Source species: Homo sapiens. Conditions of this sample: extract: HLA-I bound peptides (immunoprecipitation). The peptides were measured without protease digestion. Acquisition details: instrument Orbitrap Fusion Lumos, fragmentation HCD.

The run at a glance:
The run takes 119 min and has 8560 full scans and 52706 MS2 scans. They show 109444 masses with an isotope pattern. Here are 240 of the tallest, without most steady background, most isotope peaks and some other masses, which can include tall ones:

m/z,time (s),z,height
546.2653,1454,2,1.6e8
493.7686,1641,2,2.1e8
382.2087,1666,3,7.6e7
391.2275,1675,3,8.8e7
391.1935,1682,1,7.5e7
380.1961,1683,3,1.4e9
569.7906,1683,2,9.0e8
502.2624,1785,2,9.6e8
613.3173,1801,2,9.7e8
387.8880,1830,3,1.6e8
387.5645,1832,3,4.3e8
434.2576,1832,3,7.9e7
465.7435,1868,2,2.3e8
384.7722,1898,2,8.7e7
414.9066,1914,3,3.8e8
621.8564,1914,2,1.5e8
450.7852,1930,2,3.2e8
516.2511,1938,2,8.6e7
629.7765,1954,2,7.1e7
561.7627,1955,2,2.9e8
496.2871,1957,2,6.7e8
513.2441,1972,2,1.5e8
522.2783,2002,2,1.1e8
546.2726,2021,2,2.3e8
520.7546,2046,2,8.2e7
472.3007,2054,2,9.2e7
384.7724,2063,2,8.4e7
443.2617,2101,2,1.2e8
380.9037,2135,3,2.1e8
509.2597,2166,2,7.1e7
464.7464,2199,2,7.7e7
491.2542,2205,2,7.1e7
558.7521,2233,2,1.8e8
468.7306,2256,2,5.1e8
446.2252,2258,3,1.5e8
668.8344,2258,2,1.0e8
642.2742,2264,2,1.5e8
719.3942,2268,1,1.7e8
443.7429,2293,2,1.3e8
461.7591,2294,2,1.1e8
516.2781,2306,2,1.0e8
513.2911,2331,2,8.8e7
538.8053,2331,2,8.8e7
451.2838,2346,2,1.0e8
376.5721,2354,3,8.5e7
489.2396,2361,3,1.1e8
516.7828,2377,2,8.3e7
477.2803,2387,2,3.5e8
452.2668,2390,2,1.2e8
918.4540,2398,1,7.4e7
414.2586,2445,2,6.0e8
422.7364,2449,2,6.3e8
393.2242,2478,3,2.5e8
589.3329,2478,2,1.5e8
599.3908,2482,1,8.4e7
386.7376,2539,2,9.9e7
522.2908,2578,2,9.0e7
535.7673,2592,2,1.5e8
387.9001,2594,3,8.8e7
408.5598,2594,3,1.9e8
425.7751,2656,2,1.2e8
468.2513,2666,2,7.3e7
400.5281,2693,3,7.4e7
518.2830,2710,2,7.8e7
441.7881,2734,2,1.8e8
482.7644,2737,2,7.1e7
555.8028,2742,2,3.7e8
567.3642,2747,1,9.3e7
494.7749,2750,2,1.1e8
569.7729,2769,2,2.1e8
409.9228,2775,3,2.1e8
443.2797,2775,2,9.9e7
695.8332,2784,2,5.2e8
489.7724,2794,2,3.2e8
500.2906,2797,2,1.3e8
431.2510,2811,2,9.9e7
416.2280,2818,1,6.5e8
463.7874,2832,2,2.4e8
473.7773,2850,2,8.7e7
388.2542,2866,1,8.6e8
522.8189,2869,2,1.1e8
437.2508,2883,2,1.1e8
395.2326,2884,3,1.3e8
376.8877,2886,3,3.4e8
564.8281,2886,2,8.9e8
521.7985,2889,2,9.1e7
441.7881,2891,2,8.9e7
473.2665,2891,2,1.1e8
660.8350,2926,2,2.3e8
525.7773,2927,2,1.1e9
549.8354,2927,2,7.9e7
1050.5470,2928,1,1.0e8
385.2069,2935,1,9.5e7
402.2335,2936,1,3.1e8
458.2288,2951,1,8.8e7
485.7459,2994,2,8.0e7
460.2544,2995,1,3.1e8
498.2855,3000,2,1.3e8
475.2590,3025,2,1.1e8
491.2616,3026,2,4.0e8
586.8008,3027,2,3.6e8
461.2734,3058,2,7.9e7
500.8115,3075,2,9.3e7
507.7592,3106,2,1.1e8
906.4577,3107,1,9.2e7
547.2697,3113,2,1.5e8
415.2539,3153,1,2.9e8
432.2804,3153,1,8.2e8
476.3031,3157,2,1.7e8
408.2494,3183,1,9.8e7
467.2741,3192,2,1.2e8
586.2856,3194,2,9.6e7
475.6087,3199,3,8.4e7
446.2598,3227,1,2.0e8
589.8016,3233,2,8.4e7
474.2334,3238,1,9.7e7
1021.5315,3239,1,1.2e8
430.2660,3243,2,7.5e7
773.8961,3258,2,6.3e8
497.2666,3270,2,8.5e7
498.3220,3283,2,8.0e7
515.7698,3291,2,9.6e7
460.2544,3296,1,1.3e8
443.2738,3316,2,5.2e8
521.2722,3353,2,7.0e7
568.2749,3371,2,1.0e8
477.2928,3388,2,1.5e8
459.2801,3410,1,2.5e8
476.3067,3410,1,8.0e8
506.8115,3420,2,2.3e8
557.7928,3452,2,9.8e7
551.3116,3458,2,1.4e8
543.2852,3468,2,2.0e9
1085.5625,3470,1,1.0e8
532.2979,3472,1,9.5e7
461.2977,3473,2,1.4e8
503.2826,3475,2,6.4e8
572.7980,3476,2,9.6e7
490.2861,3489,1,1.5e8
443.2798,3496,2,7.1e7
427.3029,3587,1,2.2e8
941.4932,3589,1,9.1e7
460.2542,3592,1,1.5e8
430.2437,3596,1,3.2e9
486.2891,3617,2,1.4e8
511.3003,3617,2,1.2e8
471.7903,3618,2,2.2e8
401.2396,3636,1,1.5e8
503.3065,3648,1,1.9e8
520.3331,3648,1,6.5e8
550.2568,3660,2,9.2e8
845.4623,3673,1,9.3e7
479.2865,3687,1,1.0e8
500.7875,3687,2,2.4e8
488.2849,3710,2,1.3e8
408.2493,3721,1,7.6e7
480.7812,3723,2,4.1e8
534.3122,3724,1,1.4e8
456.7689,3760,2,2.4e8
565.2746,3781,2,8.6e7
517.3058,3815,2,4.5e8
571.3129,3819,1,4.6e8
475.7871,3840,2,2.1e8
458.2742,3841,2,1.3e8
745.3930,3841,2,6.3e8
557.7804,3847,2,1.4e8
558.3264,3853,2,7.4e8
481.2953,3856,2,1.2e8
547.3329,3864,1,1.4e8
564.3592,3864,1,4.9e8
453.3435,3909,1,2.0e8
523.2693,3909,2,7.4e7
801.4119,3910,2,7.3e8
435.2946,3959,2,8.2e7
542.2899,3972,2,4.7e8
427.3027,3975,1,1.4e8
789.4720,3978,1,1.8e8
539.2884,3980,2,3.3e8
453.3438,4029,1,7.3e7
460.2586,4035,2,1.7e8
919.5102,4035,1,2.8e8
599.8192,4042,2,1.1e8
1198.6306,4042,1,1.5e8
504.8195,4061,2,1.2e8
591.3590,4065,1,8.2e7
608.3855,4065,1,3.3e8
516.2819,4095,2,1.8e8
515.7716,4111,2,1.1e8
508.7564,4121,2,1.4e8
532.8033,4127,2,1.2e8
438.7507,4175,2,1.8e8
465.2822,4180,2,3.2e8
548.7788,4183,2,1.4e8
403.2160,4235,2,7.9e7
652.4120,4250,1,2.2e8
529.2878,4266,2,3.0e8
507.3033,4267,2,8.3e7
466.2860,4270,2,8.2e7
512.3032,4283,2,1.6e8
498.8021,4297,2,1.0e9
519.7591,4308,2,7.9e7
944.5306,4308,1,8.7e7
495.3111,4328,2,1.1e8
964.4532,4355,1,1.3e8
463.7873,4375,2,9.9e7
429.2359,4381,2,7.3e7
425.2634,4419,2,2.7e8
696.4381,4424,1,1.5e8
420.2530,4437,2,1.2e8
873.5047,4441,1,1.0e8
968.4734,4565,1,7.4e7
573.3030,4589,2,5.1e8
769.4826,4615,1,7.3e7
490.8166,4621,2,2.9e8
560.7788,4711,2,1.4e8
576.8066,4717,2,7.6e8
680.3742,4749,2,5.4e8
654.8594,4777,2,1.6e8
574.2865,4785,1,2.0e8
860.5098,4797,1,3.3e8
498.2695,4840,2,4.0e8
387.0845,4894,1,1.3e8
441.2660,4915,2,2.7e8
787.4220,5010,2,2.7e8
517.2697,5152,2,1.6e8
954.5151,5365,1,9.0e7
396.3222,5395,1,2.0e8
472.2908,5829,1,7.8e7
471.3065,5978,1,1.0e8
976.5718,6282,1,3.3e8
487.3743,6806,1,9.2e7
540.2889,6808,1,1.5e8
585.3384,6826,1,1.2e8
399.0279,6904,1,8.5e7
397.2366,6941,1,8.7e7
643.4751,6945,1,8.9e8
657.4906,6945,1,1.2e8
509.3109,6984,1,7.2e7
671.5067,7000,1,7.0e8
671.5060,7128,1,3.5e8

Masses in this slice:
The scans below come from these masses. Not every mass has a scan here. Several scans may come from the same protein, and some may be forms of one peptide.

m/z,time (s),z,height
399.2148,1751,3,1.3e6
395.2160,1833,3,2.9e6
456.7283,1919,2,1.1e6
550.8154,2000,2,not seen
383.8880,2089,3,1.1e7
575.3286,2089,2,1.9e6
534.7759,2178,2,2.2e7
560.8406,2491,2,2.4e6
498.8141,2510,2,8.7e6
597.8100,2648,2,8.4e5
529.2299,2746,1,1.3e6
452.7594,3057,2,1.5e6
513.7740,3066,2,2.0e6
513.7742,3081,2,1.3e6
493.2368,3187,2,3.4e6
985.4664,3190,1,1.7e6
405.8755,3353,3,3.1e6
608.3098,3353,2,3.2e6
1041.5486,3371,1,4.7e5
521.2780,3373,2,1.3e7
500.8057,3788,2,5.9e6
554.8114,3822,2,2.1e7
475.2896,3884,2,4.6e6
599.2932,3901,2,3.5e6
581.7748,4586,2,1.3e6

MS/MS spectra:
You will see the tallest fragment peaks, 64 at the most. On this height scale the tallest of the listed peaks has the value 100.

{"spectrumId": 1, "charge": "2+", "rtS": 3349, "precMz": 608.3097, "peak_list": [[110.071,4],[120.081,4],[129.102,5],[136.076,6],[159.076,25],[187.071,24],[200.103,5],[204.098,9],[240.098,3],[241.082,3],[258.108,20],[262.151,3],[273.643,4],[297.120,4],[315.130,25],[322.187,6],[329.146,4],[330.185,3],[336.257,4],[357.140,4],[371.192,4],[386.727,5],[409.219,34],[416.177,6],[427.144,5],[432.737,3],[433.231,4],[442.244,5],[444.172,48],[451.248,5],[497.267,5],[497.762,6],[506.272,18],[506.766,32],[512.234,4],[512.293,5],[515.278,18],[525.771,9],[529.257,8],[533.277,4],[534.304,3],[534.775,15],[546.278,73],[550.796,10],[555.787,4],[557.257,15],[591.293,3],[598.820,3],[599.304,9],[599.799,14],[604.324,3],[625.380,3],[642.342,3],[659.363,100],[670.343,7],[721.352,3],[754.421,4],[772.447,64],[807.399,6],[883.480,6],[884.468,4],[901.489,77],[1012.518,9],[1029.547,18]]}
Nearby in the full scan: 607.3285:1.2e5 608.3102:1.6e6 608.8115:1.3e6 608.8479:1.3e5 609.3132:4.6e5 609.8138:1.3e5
Assignments:
322.19	y2
409.22	y3
546.28	y4
659.36	y5
330.19	y5++
772.45	y6
386.73	y6++
901.49	y7
451.25	y7++
1029.55	y8
515.28	y8++
550.80	y9++
187.07	b2
315.13	b3
444.17	b4
557.26	b5
670.34	b6
807.40	b7
525.77	b9++
529.26	y4-NH3
642.34	y5-NH3
883.48	y7-H2O
884.47	y7-NH3
442.24	y7-H2O++
1012.52	y8-NH3
506.27	y8-H2O++
506.77	y8-NH3++
297.12	b3-H2O
427.14	b4-NH3
159.08	a2
416.18	a4
599.30	parent-H2O++
599.80	parent-NH3++
200.10	internal AQ
240.10	internal QE-H2O
258.11	internal QE
329.15	internal AQE
371.19	internal QEI
110.07	Imm-H
120.08	Imm-F
Interpretation: DAQEILHSRF
Est. probability: 99%
Source protein: Protein transport protein Sec23A (SEC23A, Q15436)

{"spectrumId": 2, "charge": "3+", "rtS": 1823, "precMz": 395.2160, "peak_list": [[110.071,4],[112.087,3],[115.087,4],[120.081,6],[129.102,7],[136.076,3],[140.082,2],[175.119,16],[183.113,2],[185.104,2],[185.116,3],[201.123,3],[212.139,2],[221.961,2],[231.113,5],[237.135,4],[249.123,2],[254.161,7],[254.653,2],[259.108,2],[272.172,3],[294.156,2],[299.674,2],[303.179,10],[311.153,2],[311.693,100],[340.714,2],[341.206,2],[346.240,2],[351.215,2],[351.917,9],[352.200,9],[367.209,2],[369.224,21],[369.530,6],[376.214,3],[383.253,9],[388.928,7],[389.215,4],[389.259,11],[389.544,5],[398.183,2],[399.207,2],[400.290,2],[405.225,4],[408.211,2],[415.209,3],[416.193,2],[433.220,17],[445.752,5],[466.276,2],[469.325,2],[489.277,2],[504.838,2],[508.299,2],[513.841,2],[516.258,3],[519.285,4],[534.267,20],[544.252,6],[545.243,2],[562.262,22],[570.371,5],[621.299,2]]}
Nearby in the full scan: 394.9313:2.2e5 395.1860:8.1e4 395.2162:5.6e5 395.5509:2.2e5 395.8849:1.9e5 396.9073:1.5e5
Assignments:
175.12	y1
272.17	y2
369.22	y3
185.12	y3++
311.69	y5++
376.21	y6++
433.22	b3
562.26	b4
408.21	b6++
254.16	y2-H2O
351.22	y3-H2O
352.20	y3-NH3
508.30	y4-NH3
254.65	y4-NH3++
303.18	y5-NH3++
367.21	y6-H2O++
445.75	y7-NH3++
519.29	y8-NH3++
259.11	b2-H2O
415.21	b3-H2O
416.19	b3-NH3
544.25	b4-H2O
399.21	b6-H2O++
249.12	a2
405.23	a3
534.27	a4
389.22	parent-H2O+++
389.54	parent-NH3+++
112.09	Imm-R-NH3
120.08	Imm-F
Interpretation: EFREPRPPR
Est. probability: 99%
Source protein: Zinc finger CCHC domain-containing protein 3 (ZCCHC3, Q9NUD5)

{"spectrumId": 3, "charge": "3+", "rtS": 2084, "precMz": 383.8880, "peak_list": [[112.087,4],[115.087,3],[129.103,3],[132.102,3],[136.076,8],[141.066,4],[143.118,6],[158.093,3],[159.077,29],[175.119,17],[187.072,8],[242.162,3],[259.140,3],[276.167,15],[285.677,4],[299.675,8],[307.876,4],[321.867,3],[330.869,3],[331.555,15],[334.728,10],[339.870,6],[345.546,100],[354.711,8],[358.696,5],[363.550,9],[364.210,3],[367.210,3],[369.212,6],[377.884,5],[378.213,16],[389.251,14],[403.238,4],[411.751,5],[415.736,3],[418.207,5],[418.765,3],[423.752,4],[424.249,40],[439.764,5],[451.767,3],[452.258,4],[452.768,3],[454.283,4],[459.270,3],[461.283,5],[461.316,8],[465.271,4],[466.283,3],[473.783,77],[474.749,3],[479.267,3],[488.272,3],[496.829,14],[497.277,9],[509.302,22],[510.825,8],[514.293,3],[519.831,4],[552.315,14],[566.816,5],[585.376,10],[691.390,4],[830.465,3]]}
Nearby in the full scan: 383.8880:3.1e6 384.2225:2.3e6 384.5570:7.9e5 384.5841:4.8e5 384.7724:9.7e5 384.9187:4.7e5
Assignments:
175.12	y1
276.17	y2
389.25	y3
552.32	y4
354.71	y5++
321.87	y7+++
345.55	y8+++
187.07	b2
299.68	b5++
488.27	b8++
158.09	y1-NH3
259.14	y2-NH3
691.39	y5-NH3
424.25	y6-NH3++
473.78	y7-NH3++
509.30	y8-NH3++
479.27	b8-H2O++
159.08	a2
377.88	parent-H2O+++
378.21	parent-NH3+++
112.09	Imm-R-NH3
136.08	Imm-Y
Interpretation: DAVRRYLTR
Est. probability: 99%
Source protein: General transcription factor IIF subunit 1 (GTF2F1, P35269)

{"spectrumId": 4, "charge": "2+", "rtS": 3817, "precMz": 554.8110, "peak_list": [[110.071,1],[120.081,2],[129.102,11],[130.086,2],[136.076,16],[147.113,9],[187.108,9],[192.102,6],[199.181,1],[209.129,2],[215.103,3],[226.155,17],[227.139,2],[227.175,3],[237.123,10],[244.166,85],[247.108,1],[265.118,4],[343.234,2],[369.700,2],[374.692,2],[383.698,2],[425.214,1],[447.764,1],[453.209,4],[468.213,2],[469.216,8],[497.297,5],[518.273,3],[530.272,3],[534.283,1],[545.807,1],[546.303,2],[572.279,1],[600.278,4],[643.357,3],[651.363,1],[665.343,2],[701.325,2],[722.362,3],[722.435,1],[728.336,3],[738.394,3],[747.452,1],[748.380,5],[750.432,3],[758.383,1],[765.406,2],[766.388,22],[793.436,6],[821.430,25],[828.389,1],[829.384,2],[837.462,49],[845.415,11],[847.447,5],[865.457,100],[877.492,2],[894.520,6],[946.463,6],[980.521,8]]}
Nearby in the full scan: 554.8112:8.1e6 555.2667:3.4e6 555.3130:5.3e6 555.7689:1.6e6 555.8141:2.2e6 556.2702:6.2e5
Assignments:
147.11	y1
244.17	y2
343.23	y3
747.45	y6
894.52	y7
447.76	y7++
497.30	y8++
215.10	b2
518.27	b4
665.34	b5
766.39	b6
383.70	b6++
865.46	b7
129.10	y1-H2O
130.09	y1-NH3
226.16	y2-H2O
227.14	y2-NH3
877.49	y7-NH3
748.38	b6-H2O
374.69	b6-H2O++
847.45	b7-H2O
187.11	a2
738.39	a6
837.46	a7
545.81	parent-H2O++
546.30	parent-NH3++
120.08	Imm-F
Interpretation: DVFRFTVPK
Est. probability: 99%
Source protein: ATP-binding cassette sub-family C member 6 (ABCC6, O95255)
Apparently also in the isolation window: YTSDLHFQV (2+, m/z 555.27): b2 265.12, y4 530.27, y5 643.36, y6 758.38, y7 845.42, y8 946.46

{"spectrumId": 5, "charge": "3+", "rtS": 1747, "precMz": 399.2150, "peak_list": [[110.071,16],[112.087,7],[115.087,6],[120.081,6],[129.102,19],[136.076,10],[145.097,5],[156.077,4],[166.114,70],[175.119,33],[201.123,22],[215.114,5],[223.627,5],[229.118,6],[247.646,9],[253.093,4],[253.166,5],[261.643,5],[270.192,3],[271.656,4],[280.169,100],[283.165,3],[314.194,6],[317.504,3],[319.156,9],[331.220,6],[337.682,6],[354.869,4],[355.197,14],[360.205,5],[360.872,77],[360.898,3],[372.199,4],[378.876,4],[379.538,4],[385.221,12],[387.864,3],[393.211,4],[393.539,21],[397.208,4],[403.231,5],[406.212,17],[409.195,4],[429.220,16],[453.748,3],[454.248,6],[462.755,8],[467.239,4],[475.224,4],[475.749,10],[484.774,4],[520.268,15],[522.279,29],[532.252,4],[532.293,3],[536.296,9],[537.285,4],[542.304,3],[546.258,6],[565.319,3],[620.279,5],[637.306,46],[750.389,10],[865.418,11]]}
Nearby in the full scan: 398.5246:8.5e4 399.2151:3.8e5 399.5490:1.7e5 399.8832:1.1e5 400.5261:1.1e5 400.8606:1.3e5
Assignments:
175.12	y1
331.22	y2
166.11	y2++
223.63	y3++
280.17	y4++
337.68	y5++
406.21	y6++
360.87	y8+++
229.12	b2
385.22	b3
522.28	b4
261.64	b4++
637.31	b5
319.16	b5++
750.39	b6
865.42	b7
314.19	y2-NH3
429.22	y3-NH3
215.11	y3-NH3++
542.30	y4-NH3
271.66	y4-NH3++
397.21	y6-H2O++
475.75	y7-NH3++
532.29	y8-NH3++
620.28	b5-NH3
201.12	a2
393.21	parent-H2O+++
393.54	parent-NH3+++
253.09	internal HD
270.19	internal LR
409.20	internal RHD
110.07	Imm-H
112.09	Imm-R-NH3
Interpretation: DLRHDIDRR
Est. probability: 99%
Source protein: Bcl-2-associated transcription factor 1 (BCLAF1, Q9NYF8)

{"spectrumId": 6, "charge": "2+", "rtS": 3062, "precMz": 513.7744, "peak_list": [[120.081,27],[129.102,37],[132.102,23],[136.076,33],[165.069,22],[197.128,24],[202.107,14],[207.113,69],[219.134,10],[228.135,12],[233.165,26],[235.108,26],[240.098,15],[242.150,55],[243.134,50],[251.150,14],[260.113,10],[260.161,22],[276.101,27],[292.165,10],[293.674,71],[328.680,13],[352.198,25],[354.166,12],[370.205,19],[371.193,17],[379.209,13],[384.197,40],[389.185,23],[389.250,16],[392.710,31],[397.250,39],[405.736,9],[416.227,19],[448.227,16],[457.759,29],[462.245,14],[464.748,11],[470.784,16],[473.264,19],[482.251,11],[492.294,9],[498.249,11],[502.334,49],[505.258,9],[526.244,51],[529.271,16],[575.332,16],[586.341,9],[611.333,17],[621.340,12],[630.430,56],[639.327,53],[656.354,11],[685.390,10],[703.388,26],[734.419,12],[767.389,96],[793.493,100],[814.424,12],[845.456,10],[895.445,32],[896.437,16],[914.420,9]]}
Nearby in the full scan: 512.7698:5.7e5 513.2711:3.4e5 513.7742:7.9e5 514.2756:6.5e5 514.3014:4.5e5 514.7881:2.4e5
Assignments:
132.10	y1
260.16	y2
276.10	b2
389.19	b3
526.24	b4
639.33	b5
767.39	b6
384.20	b6++
895.45	b7
448.23	b7++
242.15	y2-H2O
243.13	y2-NH3
371.19	y3-NH3
621.34	y5-NH3
734.42	y6-NH3
462.25	b4-CH4SO
575.33	b5-CH4SO
703.39	b6-CH4SO
498.25	a4
611.33	a5
505.26	parent-NH3++
379.21	internal QIH
492.29	internal QIHI
Interpretation: M[Oxidation]QIHIQQI
Est. probability: 95%
Source protein: DnaJ homolog subfamily A member 4 (DNAJA4, Q8WW22)
Apparently also in the isolation window: SFYKIRTI (2+, m/z 514.30): b2 235.11, y3 389.25, y4 502.33, y5 630.43, y6 793.49

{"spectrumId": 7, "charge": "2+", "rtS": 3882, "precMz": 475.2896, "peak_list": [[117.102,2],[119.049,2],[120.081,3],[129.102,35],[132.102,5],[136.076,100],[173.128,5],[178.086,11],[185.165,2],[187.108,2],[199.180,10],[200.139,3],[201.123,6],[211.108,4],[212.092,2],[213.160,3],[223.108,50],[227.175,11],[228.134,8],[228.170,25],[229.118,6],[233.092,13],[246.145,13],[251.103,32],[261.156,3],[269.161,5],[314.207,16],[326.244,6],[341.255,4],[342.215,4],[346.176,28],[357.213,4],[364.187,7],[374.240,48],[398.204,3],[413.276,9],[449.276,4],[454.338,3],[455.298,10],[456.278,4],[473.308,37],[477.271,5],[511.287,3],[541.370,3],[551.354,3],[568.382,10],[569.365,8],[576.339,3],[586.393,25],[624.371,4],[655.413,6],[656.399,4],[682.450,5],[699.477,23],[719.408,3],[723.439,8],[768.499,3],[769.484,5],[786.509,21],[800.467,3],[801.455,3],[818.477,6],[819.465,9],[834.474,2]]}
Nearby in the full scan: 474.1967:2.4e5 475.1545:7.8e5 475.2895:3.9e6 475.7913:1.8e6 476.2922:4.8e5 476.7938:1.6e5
Assignments:
132.10	y1
246.15	y2
374.24	y3
473.31	y4
586.39	y5
699.48	y6
786.51	y7
251.10	b2
364.19	b3
477.27	b4
576.34	b5
818.48	b7
228.13	y2-H2O
229.12	y2-NH3
357.21	y3-NH3
455.30	y4-H2O
456.28	y4-NH3
569.37	y5-NH3
682.45	y6-NH3
768.50	y7-H2O
769.48	y7-NH3
233.09	b2-H2O
346.18	b3-H2O
800.47	b7-H2O
801.46	b7-NH3
223.11	a2
449.28	a4
173.13	internal SL-CO
185.17	internal LV-CO
199.18	internal LL-CO
201.12	internal SL
213.16	internal LV
227.18	internal LL
228.17	internal VK
314.21	internal SLL
326.24	internal LLV
341.26	internal LVK
342.22	internal VKN
413.28	internal SLLV
454.34	internal LLVK
136.08	Imm-Y
Interpretation: YSLLVKNI
Est. probability: 99%
Source protein: Heparan-alpha-glucosaminide N-acetyltransferase (HGSNAT, Q68CP4)

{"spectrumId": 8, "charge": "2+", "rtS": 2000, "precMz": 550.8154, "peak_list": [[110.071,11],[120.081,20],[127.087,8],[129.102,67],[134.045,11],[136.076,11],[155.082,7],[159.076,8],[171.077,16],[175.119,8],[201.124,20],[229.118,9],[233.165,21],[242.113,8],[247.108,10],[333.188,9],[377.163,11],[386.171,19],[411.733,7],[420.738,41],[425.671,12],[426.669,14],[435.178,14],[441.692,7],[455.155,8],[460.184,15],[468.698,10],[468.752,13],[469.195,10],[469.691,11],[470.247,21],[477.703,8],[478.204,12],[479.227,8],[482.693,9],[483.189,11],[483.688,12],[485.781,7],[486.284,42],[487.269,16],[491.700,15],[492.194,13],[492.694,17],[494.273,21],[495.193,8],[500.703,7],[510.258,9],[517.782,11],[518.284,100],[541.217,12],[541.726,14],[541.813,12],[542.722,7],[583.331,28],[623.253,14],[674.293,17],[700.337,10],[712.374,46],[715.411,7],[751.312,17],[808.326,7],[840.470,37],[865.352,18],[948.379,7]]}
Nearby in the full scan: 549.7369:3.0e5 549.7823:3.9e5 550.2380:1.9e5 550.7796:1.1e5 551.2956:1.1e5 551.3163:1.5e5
Assignments:
175.12	y1
333.19	y3
470.25	y4
583.33	y5
712.37	y6
840.47	y7
420.74	y7++
494.27	y8++
411.73	y7-H2O++
233.17	a2
541.81	parent-H2O++
110.07	Imm-H
120.08	Imm-F
Interpretation: LFKELHTGR
Est. probability: 99%
Source protein: Large subunit GTPase 1 homolog (LSG1, Q9H089)

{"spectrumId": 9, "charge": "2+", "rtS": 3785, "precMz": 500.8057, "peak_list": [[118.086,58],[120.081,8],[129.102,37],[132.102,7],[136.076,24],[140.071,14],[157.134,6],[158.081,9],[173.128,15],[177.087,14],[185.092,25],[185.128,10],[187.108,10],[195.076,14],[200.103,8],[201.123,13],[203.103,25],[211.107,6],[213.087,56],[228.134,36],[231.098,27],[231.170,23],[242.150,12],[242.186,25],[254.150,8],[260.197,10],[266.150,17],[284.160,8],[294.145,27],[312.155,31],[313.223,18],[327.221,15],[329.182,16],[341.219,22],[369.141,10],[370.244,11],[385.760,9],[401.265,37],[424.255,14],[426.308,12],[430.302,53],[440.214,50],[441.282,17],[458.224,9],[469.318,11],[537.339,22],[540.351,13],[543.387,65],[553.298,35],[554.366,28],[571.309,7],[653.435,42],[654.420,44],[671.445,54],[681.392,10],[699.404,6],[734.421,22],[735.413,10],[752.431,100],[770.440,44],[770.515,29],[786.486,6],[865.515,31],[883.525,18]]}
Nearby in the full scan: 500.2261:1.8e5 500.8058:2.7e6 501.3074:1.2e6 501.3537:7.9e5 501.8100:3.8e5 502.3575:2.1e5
Assignments:
118.09	y1
231.17	y2
430.30	y4
543.39	y5
671.45	y6
770.52	y7
385.76	y7++
231.10	b2
458.22	b4
571.31	b5
699.40	b6
770.44	b7
883.53	b8
654.42	y6-NH3
213.09	b2-H2O
312.16	b3-H2O
440.21	b4-H2O
553.30	b5-H2O
681.39	b6-H2O
752.43	b7-H2O
865.52	b8-H2O
203.10	a2
157.13	internal AL-CO
173.13	internal TV-CO
185.13	internal AL
201.12	internal TV
228.13	internal VQ
242.15	internal QL
242.19	internal LK
313.22	internal LKA
329.18	internal TVQ
341.22	internal VQL
370.24	internal QLK
426.31	internal LKAL
441.28	internal QLKA
Interpretation: ETVQLKALV
Est. probability: 99%
Source protein: ATP-binding cassette sub-family C member 6 (ABCC6, O95255)

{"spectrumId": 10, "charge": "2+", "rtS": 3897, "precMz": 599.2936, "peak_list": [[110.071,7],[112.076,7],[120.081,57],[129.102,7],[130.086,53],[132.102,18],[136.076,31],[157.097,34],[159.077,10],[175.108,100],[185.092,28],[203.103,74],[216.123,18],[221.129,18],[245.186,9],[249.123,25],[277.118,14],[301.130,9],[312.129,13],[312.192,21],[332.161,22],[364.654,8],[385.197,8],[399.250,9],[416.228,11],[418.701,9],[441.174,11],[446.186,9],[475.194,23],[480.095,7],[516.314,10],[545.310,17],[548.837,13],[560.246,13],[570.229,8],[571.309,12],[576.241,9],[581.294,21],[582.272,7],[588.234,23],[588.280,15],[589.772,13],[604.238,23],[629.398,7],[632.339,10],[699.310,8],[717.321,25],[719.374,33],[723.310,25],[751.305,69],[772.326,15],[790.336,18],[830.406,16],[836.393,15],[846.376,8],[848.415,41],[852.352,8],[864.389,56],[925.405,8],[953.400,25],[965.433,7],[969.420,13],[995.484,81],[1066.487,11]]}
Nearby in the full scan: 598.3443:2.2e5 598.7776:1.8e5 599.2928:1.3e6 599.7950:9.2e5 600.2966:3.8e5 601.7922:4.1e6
Assignments:
132.10	y1
245.19	y2
545.31	y4
632.34	y5
719.37	y6
848.42	y7
995.48	y8
203.10	b2
790.34	b7
953.40	b8
1066.49	b9
830.41	y7-H2O
185.09	b2-H2O
332.16	b3-H2O
772.33	b7-H2O
175.11	a2
925.41	a8
221.13	internal TF-CO
249.12	internal TF
277.12	internal FE
301.13	internal HY
312.13	internal SSH
441.17	internal ESSH
475.19	internal SSHY
110.07	Imm-H
120.08	Imm-F
136.08	Imm-Y
Interpretation: TTFESSHYLL
Est. probability: 99%
Source protein: DNA damage-binding protein 1 (DDB1, Q16531)

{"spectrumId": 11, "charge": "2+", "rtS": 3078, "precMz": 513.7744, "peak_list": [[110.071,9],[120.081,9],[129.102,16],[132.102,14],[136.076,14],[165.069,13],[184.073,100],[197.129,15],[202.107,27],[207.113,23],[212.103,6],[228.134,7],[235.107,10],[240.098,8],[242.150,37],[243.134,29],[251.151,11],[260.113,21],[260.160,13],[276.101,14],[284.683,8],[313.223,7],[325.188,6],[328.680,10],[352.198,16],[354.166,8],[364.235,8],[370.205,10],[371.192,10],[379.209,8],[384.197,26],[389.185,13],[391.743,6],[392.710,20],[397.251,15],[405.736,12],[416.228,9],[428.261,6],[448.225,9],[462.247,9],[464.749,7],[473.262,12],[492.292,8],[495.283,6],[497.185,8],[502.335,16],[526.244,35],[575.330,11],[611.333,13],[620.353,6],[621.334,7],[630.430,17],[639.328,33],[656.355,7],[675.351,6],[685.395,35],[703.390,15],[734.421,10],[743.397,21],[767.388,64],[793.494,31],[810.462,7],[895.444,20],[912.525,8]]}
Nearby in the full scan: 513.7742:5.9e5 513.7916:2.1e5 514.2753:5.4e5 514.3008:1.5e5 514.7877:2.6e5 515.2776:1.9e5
Same precursor as scan 6 and at about the same time. Recurring here: that scan's b4, b5, b6, b6++, b7, b7++, y1 and y2.
Assignments:
132.10	y1
260.16	y2
276.10	b2
389.19	b3
526.24	b4
639.33	b5
767.39	b6
384.20	b6++
895.44	b7
448.23	b7++
242.15	y2-H2O
243.13	y2-NH3
371.19	y3-NH3
621.33	y5-NH3
734.42	y6-NH3
212.10	b2-CH4SO
325.19	b3-CH4SO
462.25	b4-CH4SO
575.33	b5-CH4SO
703.39	b6-CH4SO
611.33	a5
364.24	internal IHI
379.21	internal QIH
492.29	internal QIHI
110.07	Imm-H
Interpretation: M[Oxidation]QIHIQQI
Est. probability: 95%
Source protein: DnaJ homolog subfamily A member 4 (DNAJA4, Q8WW22)

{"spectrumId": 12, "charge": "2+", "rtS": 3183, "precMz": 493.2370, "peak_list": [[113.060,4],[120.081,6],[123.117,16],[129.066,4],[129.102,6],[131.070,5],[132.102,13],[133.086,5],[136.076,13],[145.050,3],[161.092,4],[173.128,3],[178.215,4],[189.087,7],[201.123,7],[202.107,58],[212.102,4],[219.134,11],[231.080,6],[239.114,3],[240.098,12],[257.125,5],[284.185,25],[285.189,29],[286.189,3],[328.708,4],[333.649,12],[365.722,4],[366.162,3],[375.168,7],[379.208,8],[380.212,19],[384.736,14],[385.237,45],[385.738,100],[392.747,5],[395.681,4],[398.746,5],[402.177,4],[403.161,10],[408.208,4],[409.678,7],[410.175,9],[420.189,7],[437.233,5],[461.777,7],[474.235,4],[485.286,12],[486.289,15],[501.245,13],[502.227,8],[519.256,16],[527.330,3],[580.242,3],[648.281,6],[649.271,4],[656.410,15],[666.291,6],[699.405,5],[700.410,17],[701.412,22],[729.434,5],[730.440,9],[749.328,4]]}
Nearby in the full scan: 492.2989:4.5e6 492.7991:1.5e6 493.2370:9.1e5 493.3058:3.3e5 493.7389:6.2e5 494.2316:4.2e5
Assignments:
132.10	y1
219.13	y2
257.13	b2
420.19	b3
519.26	b4
666.29	b5
201.12	y2-H2O
239.11	b2-H2O
240.10	b2-NH3
402.18	b3-H2O
403.16	b3-NH3
501.25	b4-H2O
502.23	b4-NH3
648.28	b5-H2O
649.27	b5-NH3
749.33	b6-H2O
410.18	internal YVM[Oxidation]
136.08	Imm-Y
Interpretation: QQYVM[Oxidation]TSL
Est. probability: 99%
Source protein: Focal adhesion kinase 1 (PTK2, Q05397)

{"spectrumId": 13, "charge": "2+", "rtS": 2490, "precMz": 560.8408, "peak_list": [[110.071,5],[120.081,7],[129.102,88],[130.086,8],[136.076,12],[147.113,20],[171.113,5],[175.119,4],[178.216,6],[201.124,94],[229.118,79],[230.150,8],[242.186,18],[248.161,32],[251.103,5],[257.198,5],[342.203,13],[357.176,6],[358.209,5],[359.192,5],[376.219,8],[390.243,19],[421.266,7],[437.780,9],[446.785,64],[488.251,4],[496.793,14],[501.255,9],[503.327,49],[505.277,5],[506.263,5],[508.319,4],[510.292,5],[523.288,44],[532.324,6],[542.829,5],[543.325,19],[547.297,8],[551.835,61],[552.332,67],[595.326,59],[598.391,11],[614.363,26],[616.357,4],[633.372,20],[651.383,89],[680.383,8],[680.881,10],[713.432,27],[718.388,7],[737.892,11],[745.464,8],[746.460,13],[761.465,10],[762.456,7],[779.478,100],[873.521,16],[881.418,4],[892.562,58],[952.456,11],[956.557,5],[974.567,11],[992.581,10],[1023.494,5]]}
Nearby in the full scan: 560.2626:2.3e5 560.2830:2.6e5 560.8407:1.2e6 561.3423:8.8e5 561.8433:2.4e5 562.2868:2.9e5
Assignments:
147.11	y1
248.16	y2
376.22	y3
523.29	y4
651.38	y5
779.48	y6
390.24	y6++
892.56	y7
446.79	y7++
503.33	y8++
229.12	b2
342.20	b3
598.39	b5
745.46	b6
873.52	b7
974.57	b8
129.10	y1-H2O
130.09	y1-NH3
230.15	y2-H2O
358.21	y3-H2O
359.19	y3-NH3
505.28	y4-H2O
506.26	y4-NH3
633.37	y5-H2O
761.47	y6-H2O
762.46	y6-NH3
437.78	y7-H2O++
956.56	b8-H2O
201.12	a2
551.84	parent-H2O++
552.33	parent-NH3++
242.19	internal LK
257.20	internal KK
532.32	internal KKFQ
120.08	Imm-F
Interpretation: DLLKKFQTK
Est. probability: 99%
Source protein: General transcription factor IIF subunit 1 (GTF2F1, P35269)

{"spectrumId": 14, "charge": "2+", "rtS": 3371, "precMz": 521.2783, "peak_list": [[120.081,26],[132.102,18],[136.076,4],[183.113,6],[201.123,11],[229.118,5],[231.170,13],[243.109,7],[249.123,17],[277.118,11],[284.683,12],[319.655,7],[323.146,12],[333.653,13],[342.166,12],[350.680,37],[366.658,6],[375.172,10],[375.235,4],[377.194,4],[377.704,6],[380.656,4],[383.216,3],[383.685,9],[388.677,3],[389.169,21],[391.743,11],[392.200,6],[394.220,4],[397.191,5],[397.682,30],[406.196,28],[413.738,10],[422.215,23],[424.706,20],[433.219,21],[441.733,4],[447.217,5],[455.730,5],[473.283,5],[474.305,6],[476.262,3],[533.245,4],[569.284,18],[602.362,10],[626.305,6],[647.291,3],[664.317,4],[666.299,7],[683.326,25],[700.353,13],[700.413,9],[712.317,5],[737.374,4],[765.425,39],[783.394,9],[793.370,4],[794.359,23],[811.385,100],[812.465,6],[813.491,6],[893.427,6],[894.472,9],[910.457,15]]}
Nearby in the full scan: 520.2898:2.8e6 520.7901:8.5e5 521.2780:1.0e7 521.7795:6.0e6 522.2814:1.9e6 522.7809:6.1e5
Assignments:
132.10	y1
231.17	y2
323.15	b3
422.22	b4
569.28	b5
683.33	b6
342.17	b6++
811.39	b7
406.20	b7++
910.46	b8
455.73	b8++
666.30	b6-NH3
333.65	b6-NH3++
793.37	b7-H2O
794.36	b7-NH3
397.19	b7-H2O++
397.68	b7-NH3++
893.43	b8-NH3
447.22	b8-NH3++
394.22	a4
783.39	a7
243.11	internal NQ
120.08	Imm-F
Interpretation: GQHVFNQVI
Est. probability: 99%
Source protein: ATP-binding cassette sub-family C member 6 (ABCC6, O95255)
Apparently also in the isolation window: FEYQVRSI (2+, m/z 521.27): b2 277.12, y3 375.24, y4 474.31, y5 602.36, y6 765.43, y7 894.47

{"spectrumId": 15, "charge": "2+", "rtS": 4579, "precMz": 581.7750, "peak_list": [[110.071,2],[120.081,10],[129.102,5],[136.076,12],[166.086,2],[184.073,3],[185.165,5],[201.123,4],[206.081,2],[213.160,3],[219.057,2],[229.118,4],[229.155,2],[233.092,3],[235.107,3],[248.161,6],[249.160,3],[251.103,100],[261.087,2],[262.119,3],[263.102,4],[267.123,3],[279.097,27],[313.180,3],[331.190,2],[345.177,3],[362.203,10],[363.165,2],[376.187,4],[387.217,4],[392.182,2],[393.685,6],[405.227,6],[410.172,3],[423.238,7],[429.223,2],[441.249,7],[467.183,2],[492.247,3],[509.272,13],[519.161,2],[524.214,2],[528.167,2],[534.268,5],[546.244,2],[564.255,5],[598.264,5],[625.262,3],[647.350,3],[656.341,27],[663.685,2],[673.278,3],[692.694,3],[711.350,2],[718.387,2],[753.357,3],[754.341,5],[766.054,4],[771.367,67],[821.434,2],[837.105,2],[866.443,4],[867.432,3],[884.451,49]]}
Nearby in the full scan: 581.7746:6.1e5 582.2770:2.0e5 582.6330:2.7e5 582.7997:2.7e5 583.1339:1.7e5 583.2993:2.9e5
Assignments:
248.16	y2
362.20	y3
509.27	y4
656.34	y5
771.37	y6
884.45	y7
279.10	b2
392.18	b3
129.10	y1-H2O
345.18	y3-NH3
492.25	y4-NH3
753.36	y6-H2O
754.34	y6-NH3
866.44	y7-H2O
867.43	y7-NH3
261.09	b2-H2O
251.10	a2
201.12	internal ID-CO
229.12	internal ID
235.11	internal DF-CO
262.12	internal FN
263.10	internal DF
363.17	internal FNT
376.19	internal IDF
410.17	internal DFF
524.21	internal DFFN
120.08	Imm-F
136.08	Imm-Y
Interpretation: DYIDFFNTK
Est. probability: 99%
Source protein: Zinc finger SWIM domain-containing protein 3 (ZSWIM3, Q96MP5)

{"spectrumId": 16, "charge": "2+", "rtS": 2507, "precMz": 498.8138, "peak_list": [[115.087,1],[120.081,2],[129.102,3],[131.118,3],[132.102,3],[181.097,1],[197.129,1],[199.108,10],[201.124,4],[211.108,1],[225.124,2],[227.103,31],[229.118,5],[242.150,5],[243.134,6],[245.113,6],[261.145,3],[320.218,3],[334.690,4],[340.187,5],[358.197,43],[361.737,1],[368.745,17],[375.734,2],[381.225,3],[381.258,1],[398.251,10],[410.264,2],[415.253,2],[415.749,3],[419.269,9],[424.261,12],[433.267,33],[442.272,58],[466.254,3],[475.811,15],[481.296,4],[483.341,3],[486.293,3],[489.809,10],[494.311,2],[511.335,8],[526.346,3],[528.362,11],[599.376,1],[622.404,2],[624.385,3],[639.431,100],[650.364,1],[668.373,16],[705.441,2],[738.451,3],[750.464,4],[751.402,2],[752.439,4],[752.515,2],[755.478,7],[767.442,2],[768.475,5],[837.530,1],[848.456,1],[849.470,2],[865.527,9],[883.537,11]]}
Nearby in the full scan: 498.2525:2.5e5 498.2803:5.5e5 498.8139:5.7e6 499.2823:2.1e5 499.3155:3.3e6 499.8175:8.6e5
Assignments:
132.10	y1
261.15	y2
358.20	y3
486.29	y4
599.38	y5
755.48	y6
883.54	y7
442.27	y7++
242.15	b2
398.25	b3
511.34	b4
639.43	b5
320.22	b5++
368.75	b6++
865.53	b7
433.27	b7++
243.13	y2-H2O
340.19	y3-H2O
738.45	y6-NH3
225.12	b2-NH3
381.23	b3-NH3
494.31	b4-NH3
622.40	b5-NH3
424.26	b7-H2O++
483.34	a4
837.53	a7
489.81	parent-H2O++
199.11	internal PE-CO
227.10	internal PE
526.35	internal QRLK
Interpretation: LQRLKPEI
Est. probability: 99%
Source protein: Proteasome activator complex subunit 1 (PSME1, Q06323)

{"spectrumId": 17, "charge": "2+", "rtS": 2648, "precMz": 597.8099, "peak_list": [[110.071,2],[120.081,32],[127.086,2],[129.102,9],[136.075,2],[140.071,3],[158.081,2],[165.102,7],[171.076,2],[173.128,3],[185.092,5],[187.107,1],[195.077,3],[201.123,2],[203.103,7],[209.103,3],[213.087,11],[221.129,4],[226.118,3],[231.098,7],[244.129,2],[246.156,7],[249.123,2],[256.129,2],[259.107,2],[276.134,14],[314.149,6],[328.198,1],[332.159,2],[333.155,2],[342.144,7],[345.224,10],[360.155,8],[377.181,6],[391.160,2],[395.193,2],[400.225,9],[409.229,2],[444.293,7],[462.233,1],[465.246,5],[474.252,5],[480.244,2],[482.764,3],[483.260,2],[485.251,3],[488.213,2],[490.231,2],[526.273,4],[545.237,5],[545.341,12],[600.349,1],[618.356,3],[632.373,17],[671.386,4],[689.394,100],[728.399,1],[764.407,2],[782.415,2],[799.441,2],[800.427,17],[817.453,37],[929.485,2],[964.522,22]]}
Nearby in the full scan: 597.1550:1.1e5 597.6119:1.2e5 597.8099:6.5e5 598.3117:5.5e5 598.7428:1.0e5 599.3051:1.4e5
Assignments:
246.16	y2
345.22	y3
444.29	y4
545.34	y5
632.37	y6
689.39	y7
817.45	y8
409.23	y8++
964.52	y9
482.76	y9++
231.10	b2
328.20	y3-NH3
671.39	y7-H2O
799.44	y8-H2O
800.43	y8-NH3
400.23	y8-H2O++
474.25	y9-NH3++
213.09	b2-H2O
360.16	b3-H2O
488.21	b4-H2O
545.24	b5-H2O
203.10	a2
173.13	internal TV-CO
201.12	internal TV
221.13	internal TF-CO
249.12	internal TF
276.13	internal FQ
333.16	internal FQG
377.18	internal TFQ
120.08	Imm-F
Interpretation: ETFQGSTVVRA
Est. probability: 99%
Source protein: ATP-binding cassette sub-family C member 6 (ABCC6, O95255)

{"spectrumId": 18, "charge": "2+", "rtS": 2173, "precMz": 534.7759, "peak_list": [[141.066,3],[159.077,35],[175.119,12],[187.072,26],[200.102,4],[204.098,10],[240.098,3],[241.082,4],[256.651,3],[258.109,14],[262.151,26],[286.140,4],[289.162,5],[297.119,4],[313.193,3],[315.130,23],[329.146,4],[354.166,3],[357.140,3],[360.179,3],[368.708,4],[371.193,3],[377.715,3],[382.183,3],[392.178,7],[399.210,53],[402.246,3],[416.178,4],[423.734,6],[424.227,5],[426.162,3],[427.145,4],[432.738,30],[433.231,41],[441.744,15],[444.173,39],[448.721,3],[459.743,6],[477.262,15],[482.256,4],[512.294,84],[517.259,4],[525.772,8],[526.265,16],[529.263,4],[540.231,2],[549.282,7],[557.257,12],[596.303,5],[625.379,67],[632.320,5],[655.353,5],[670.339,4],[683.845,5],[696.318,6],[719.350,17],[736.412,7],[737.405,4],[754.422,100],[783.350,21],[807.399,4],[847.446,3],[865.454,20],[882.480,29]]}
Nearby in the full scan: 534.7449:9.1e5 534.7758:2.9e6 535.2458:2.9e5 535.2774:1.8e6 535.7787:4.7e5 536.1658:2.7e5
Relative to scan 1, the neutral mass is about 147.07 Da lighter. Recurring here: scan 1's b2, b3, b4, b5, b6 and b7. Shifted by that mass, divided by the ion's charge: scan 1's y2 to 175.12 (y1 here), y3 to 262.15 (y2 here), y4 to 399.21 (y3 here), y5 to 512.29 (y4 here), y5++ to 256.65 (y4++ here).
Assignments:
175.12	y1
262.15	y2
399.21	y3
512.29	y4
256.65	y4++
625.38	y5
313.19	y5++
754.42	y6
377.72	y6++
882.48	y7
441.74	y7++
477.26	y8++
187.07	b2
315.13	b3
444.17	b4
557.26	b5
670.34	b6
807.40	b7
382.18	y3-NH3
736.41	y6-H2O
368.71	y6-H2O++
865.45	y7-NH3
432.74	y7-H2O++
433.23	y7-NH3++
297.12	b3-H2O
426.16	b4-H2O
427.15	b4-NH3
540.23	b5-NH3
159.08	a2
416.18	a4
529.26	a5
525.77	parent-H2O++
526.27	parent-NH3++
200.10	internal AQ
240.10	internal QE-H2O
258.11	internal QE
329.15	internal AQE
371.19	internal QEI
Interpretation: DAQEILHSR
Est. probability: 99%
Source protein: Protein transport protein Sec23A (SEC23A, Q15436)

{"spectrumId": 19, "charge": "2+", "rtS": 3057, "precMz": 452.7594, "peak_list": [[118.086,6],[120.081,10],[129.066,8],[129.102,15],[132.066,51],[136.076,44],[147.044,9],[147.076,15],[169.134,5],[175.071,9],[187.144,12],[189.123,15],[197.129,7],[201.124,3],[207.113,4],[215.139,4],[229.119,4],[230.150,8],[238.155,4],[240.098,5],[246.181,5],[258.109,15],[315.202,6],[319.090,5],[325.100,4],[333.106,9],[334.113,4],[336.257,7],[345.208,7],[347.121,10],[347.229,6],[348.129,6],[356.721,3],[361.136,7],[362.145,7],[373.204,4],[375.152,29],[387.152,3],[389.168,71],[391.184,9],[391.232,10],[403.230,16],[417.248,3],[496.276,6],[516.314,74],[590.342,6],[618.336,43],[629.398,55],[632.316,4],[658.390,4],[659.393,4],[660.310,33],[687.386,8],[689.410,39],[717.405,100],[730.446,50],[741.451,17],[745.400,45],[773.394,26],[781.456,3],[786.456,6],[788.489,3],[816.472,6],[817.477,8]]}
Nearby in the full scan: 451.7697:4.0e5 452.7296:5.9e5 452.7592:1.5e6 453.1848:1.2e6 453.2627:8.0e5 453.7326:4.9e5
Assignments:
118.09	y1
403.23	y3
516.31	y4
629.40	y5
315.20	y5++
730.45	y6
817.48	y7
175.07	b2
658.39	b6
229.12	y2-H2O
356.72	y6-H2O++
258.11	b3-H2O
147.08	a2
Interpretation: SSTLLREV
Est. probability: 99%
Source protein: Mitochondrial ornithine transporter 1 (SLC25A15, Q9Y619)

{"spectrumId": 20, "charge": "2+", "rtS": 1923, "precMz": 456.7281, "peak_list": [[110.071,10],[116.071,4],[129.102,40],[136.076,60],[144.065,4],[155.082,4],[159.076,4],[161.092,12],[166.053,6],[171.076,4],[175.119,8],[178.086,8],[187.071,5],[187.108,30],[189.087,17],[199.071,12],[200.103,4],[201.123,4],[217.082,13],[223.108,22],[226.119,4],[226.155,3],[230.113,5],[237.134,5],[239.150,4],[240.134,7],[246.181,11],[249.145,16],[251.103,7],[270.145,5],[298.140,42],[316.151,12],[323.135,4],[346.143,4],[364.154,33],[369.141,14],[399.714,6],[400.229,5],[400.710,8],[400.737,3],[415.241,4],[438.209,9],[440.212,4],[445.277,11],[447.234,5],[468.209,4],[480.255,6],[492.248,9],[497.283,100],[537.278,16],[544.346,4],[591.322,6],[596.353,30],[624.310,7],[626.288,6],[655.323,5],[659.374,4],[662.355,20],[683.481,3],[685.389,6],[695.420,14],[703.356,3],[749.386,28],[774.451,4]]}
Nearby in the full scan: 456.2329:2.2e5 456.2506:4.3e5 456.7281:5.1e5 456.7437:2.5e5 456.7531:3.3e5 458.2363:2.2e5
Assignments:
166.05	y1
364.15	y3
492.25	y4
662.36	y6
749.39	y7
251.10	b2
346.14	y3-H2O
685.39	y7-CH4SO
223.11	a2
136.08	Imm-Y
Interpretation: YSGLKPTM[Oxidation]
Est. probability: 99%
Source protein: Mitochondrial ornithine transporter 1 (SLC25A15, Q9Y619)

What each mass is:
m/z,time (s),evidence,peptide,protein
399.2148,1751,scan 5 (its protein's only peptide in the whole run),DLRHDIDRR,BCLAF1 (rests on one peptide)
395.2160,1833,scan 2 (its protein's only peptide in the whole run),EFREPRPPR,ZCCHC3 (rests on one peptide)
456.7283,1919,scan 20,YSGLKPTM[Oxidation],SLC25A15
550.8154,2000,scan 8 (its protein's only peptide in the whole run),LFKELHTGR,LSG1 (rests on one peptide)
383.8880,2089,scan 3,DAVRRYLTR,GTF2F1
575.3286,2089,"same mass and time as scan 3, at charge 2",DAVRRYLTR,GTF2F1
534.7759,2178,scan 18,DAQEILHSR,SEC23A
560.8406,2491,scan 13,DLLKKFQTK,GTF2F1
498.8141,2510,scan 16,LQRLKPEI,PSME1
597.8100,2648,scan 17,ETFQGSTVVRA,ABCC6
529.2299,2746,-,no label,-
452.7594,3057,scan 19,SSTLLREV,SLC25A15
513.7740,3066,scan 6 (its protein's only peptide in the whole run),M[Oxidation]QIHIQQI,DNAJA4 (rests on one peptide)
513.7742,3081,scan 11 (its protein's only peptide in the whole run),M[Oxidation]QIHIQQI,DNAJA4 (rests on one peptide)
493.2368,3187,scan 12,QQYVM[Oxidation]TSL,PTK2
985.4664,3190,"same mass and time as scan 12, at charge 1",QQYVM[Oxidation]TSL,PTK2
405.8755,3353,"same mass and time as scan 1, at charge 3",DAQEILHSRF,SEC23A
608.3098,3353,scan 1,DAQEILHSRF,SEC23A
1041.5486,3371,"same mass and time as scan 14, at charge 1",GQHVFNQVI,ABCC6
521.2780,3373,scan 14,GQHVFNQVI,ABCC6
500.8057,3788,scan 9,ETVQLKALV,ABCC6
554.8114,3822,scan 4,DVFRFTVPK,ABCC6
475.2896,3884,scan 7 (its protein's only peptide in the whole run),YSLLVKNI,HGSNAT (rests on one peptide)
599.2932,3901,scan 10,TTFESSHYLL,DDB1
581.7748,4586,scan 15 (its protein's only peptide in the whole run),DYIDFFNTK,ZSWIM3 (rests on one peptide)

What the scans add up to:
- Scans 1 and 18: 2 peptides of Protein transport protein Sec23A (SEC23A, Q15436). These scans cover residues 691-700 of its 765 residues.
- Scans 3 and 13: 2 peptides of General transcription factor IIF subunit 1 (GTF2F1, P35269). These scans cover residues 457-465 and 472-480 of its 517 residues.
- Scans 4, 9, 14 and 17: 4 peptides of ATP-binding cassette sub-family C member 6 (ABCC6, O95255). These scans cover residues 322-330, 788-796, 1129-1139 and 1376-1384 of its 1503 residues.
- Scans 19 and 20: 2 peptides of Mitochondrial ornithine transporter 1 (SLC25A15, Q9Y619). These scans cover residues 174-181 and 266-273 of its 301 residues.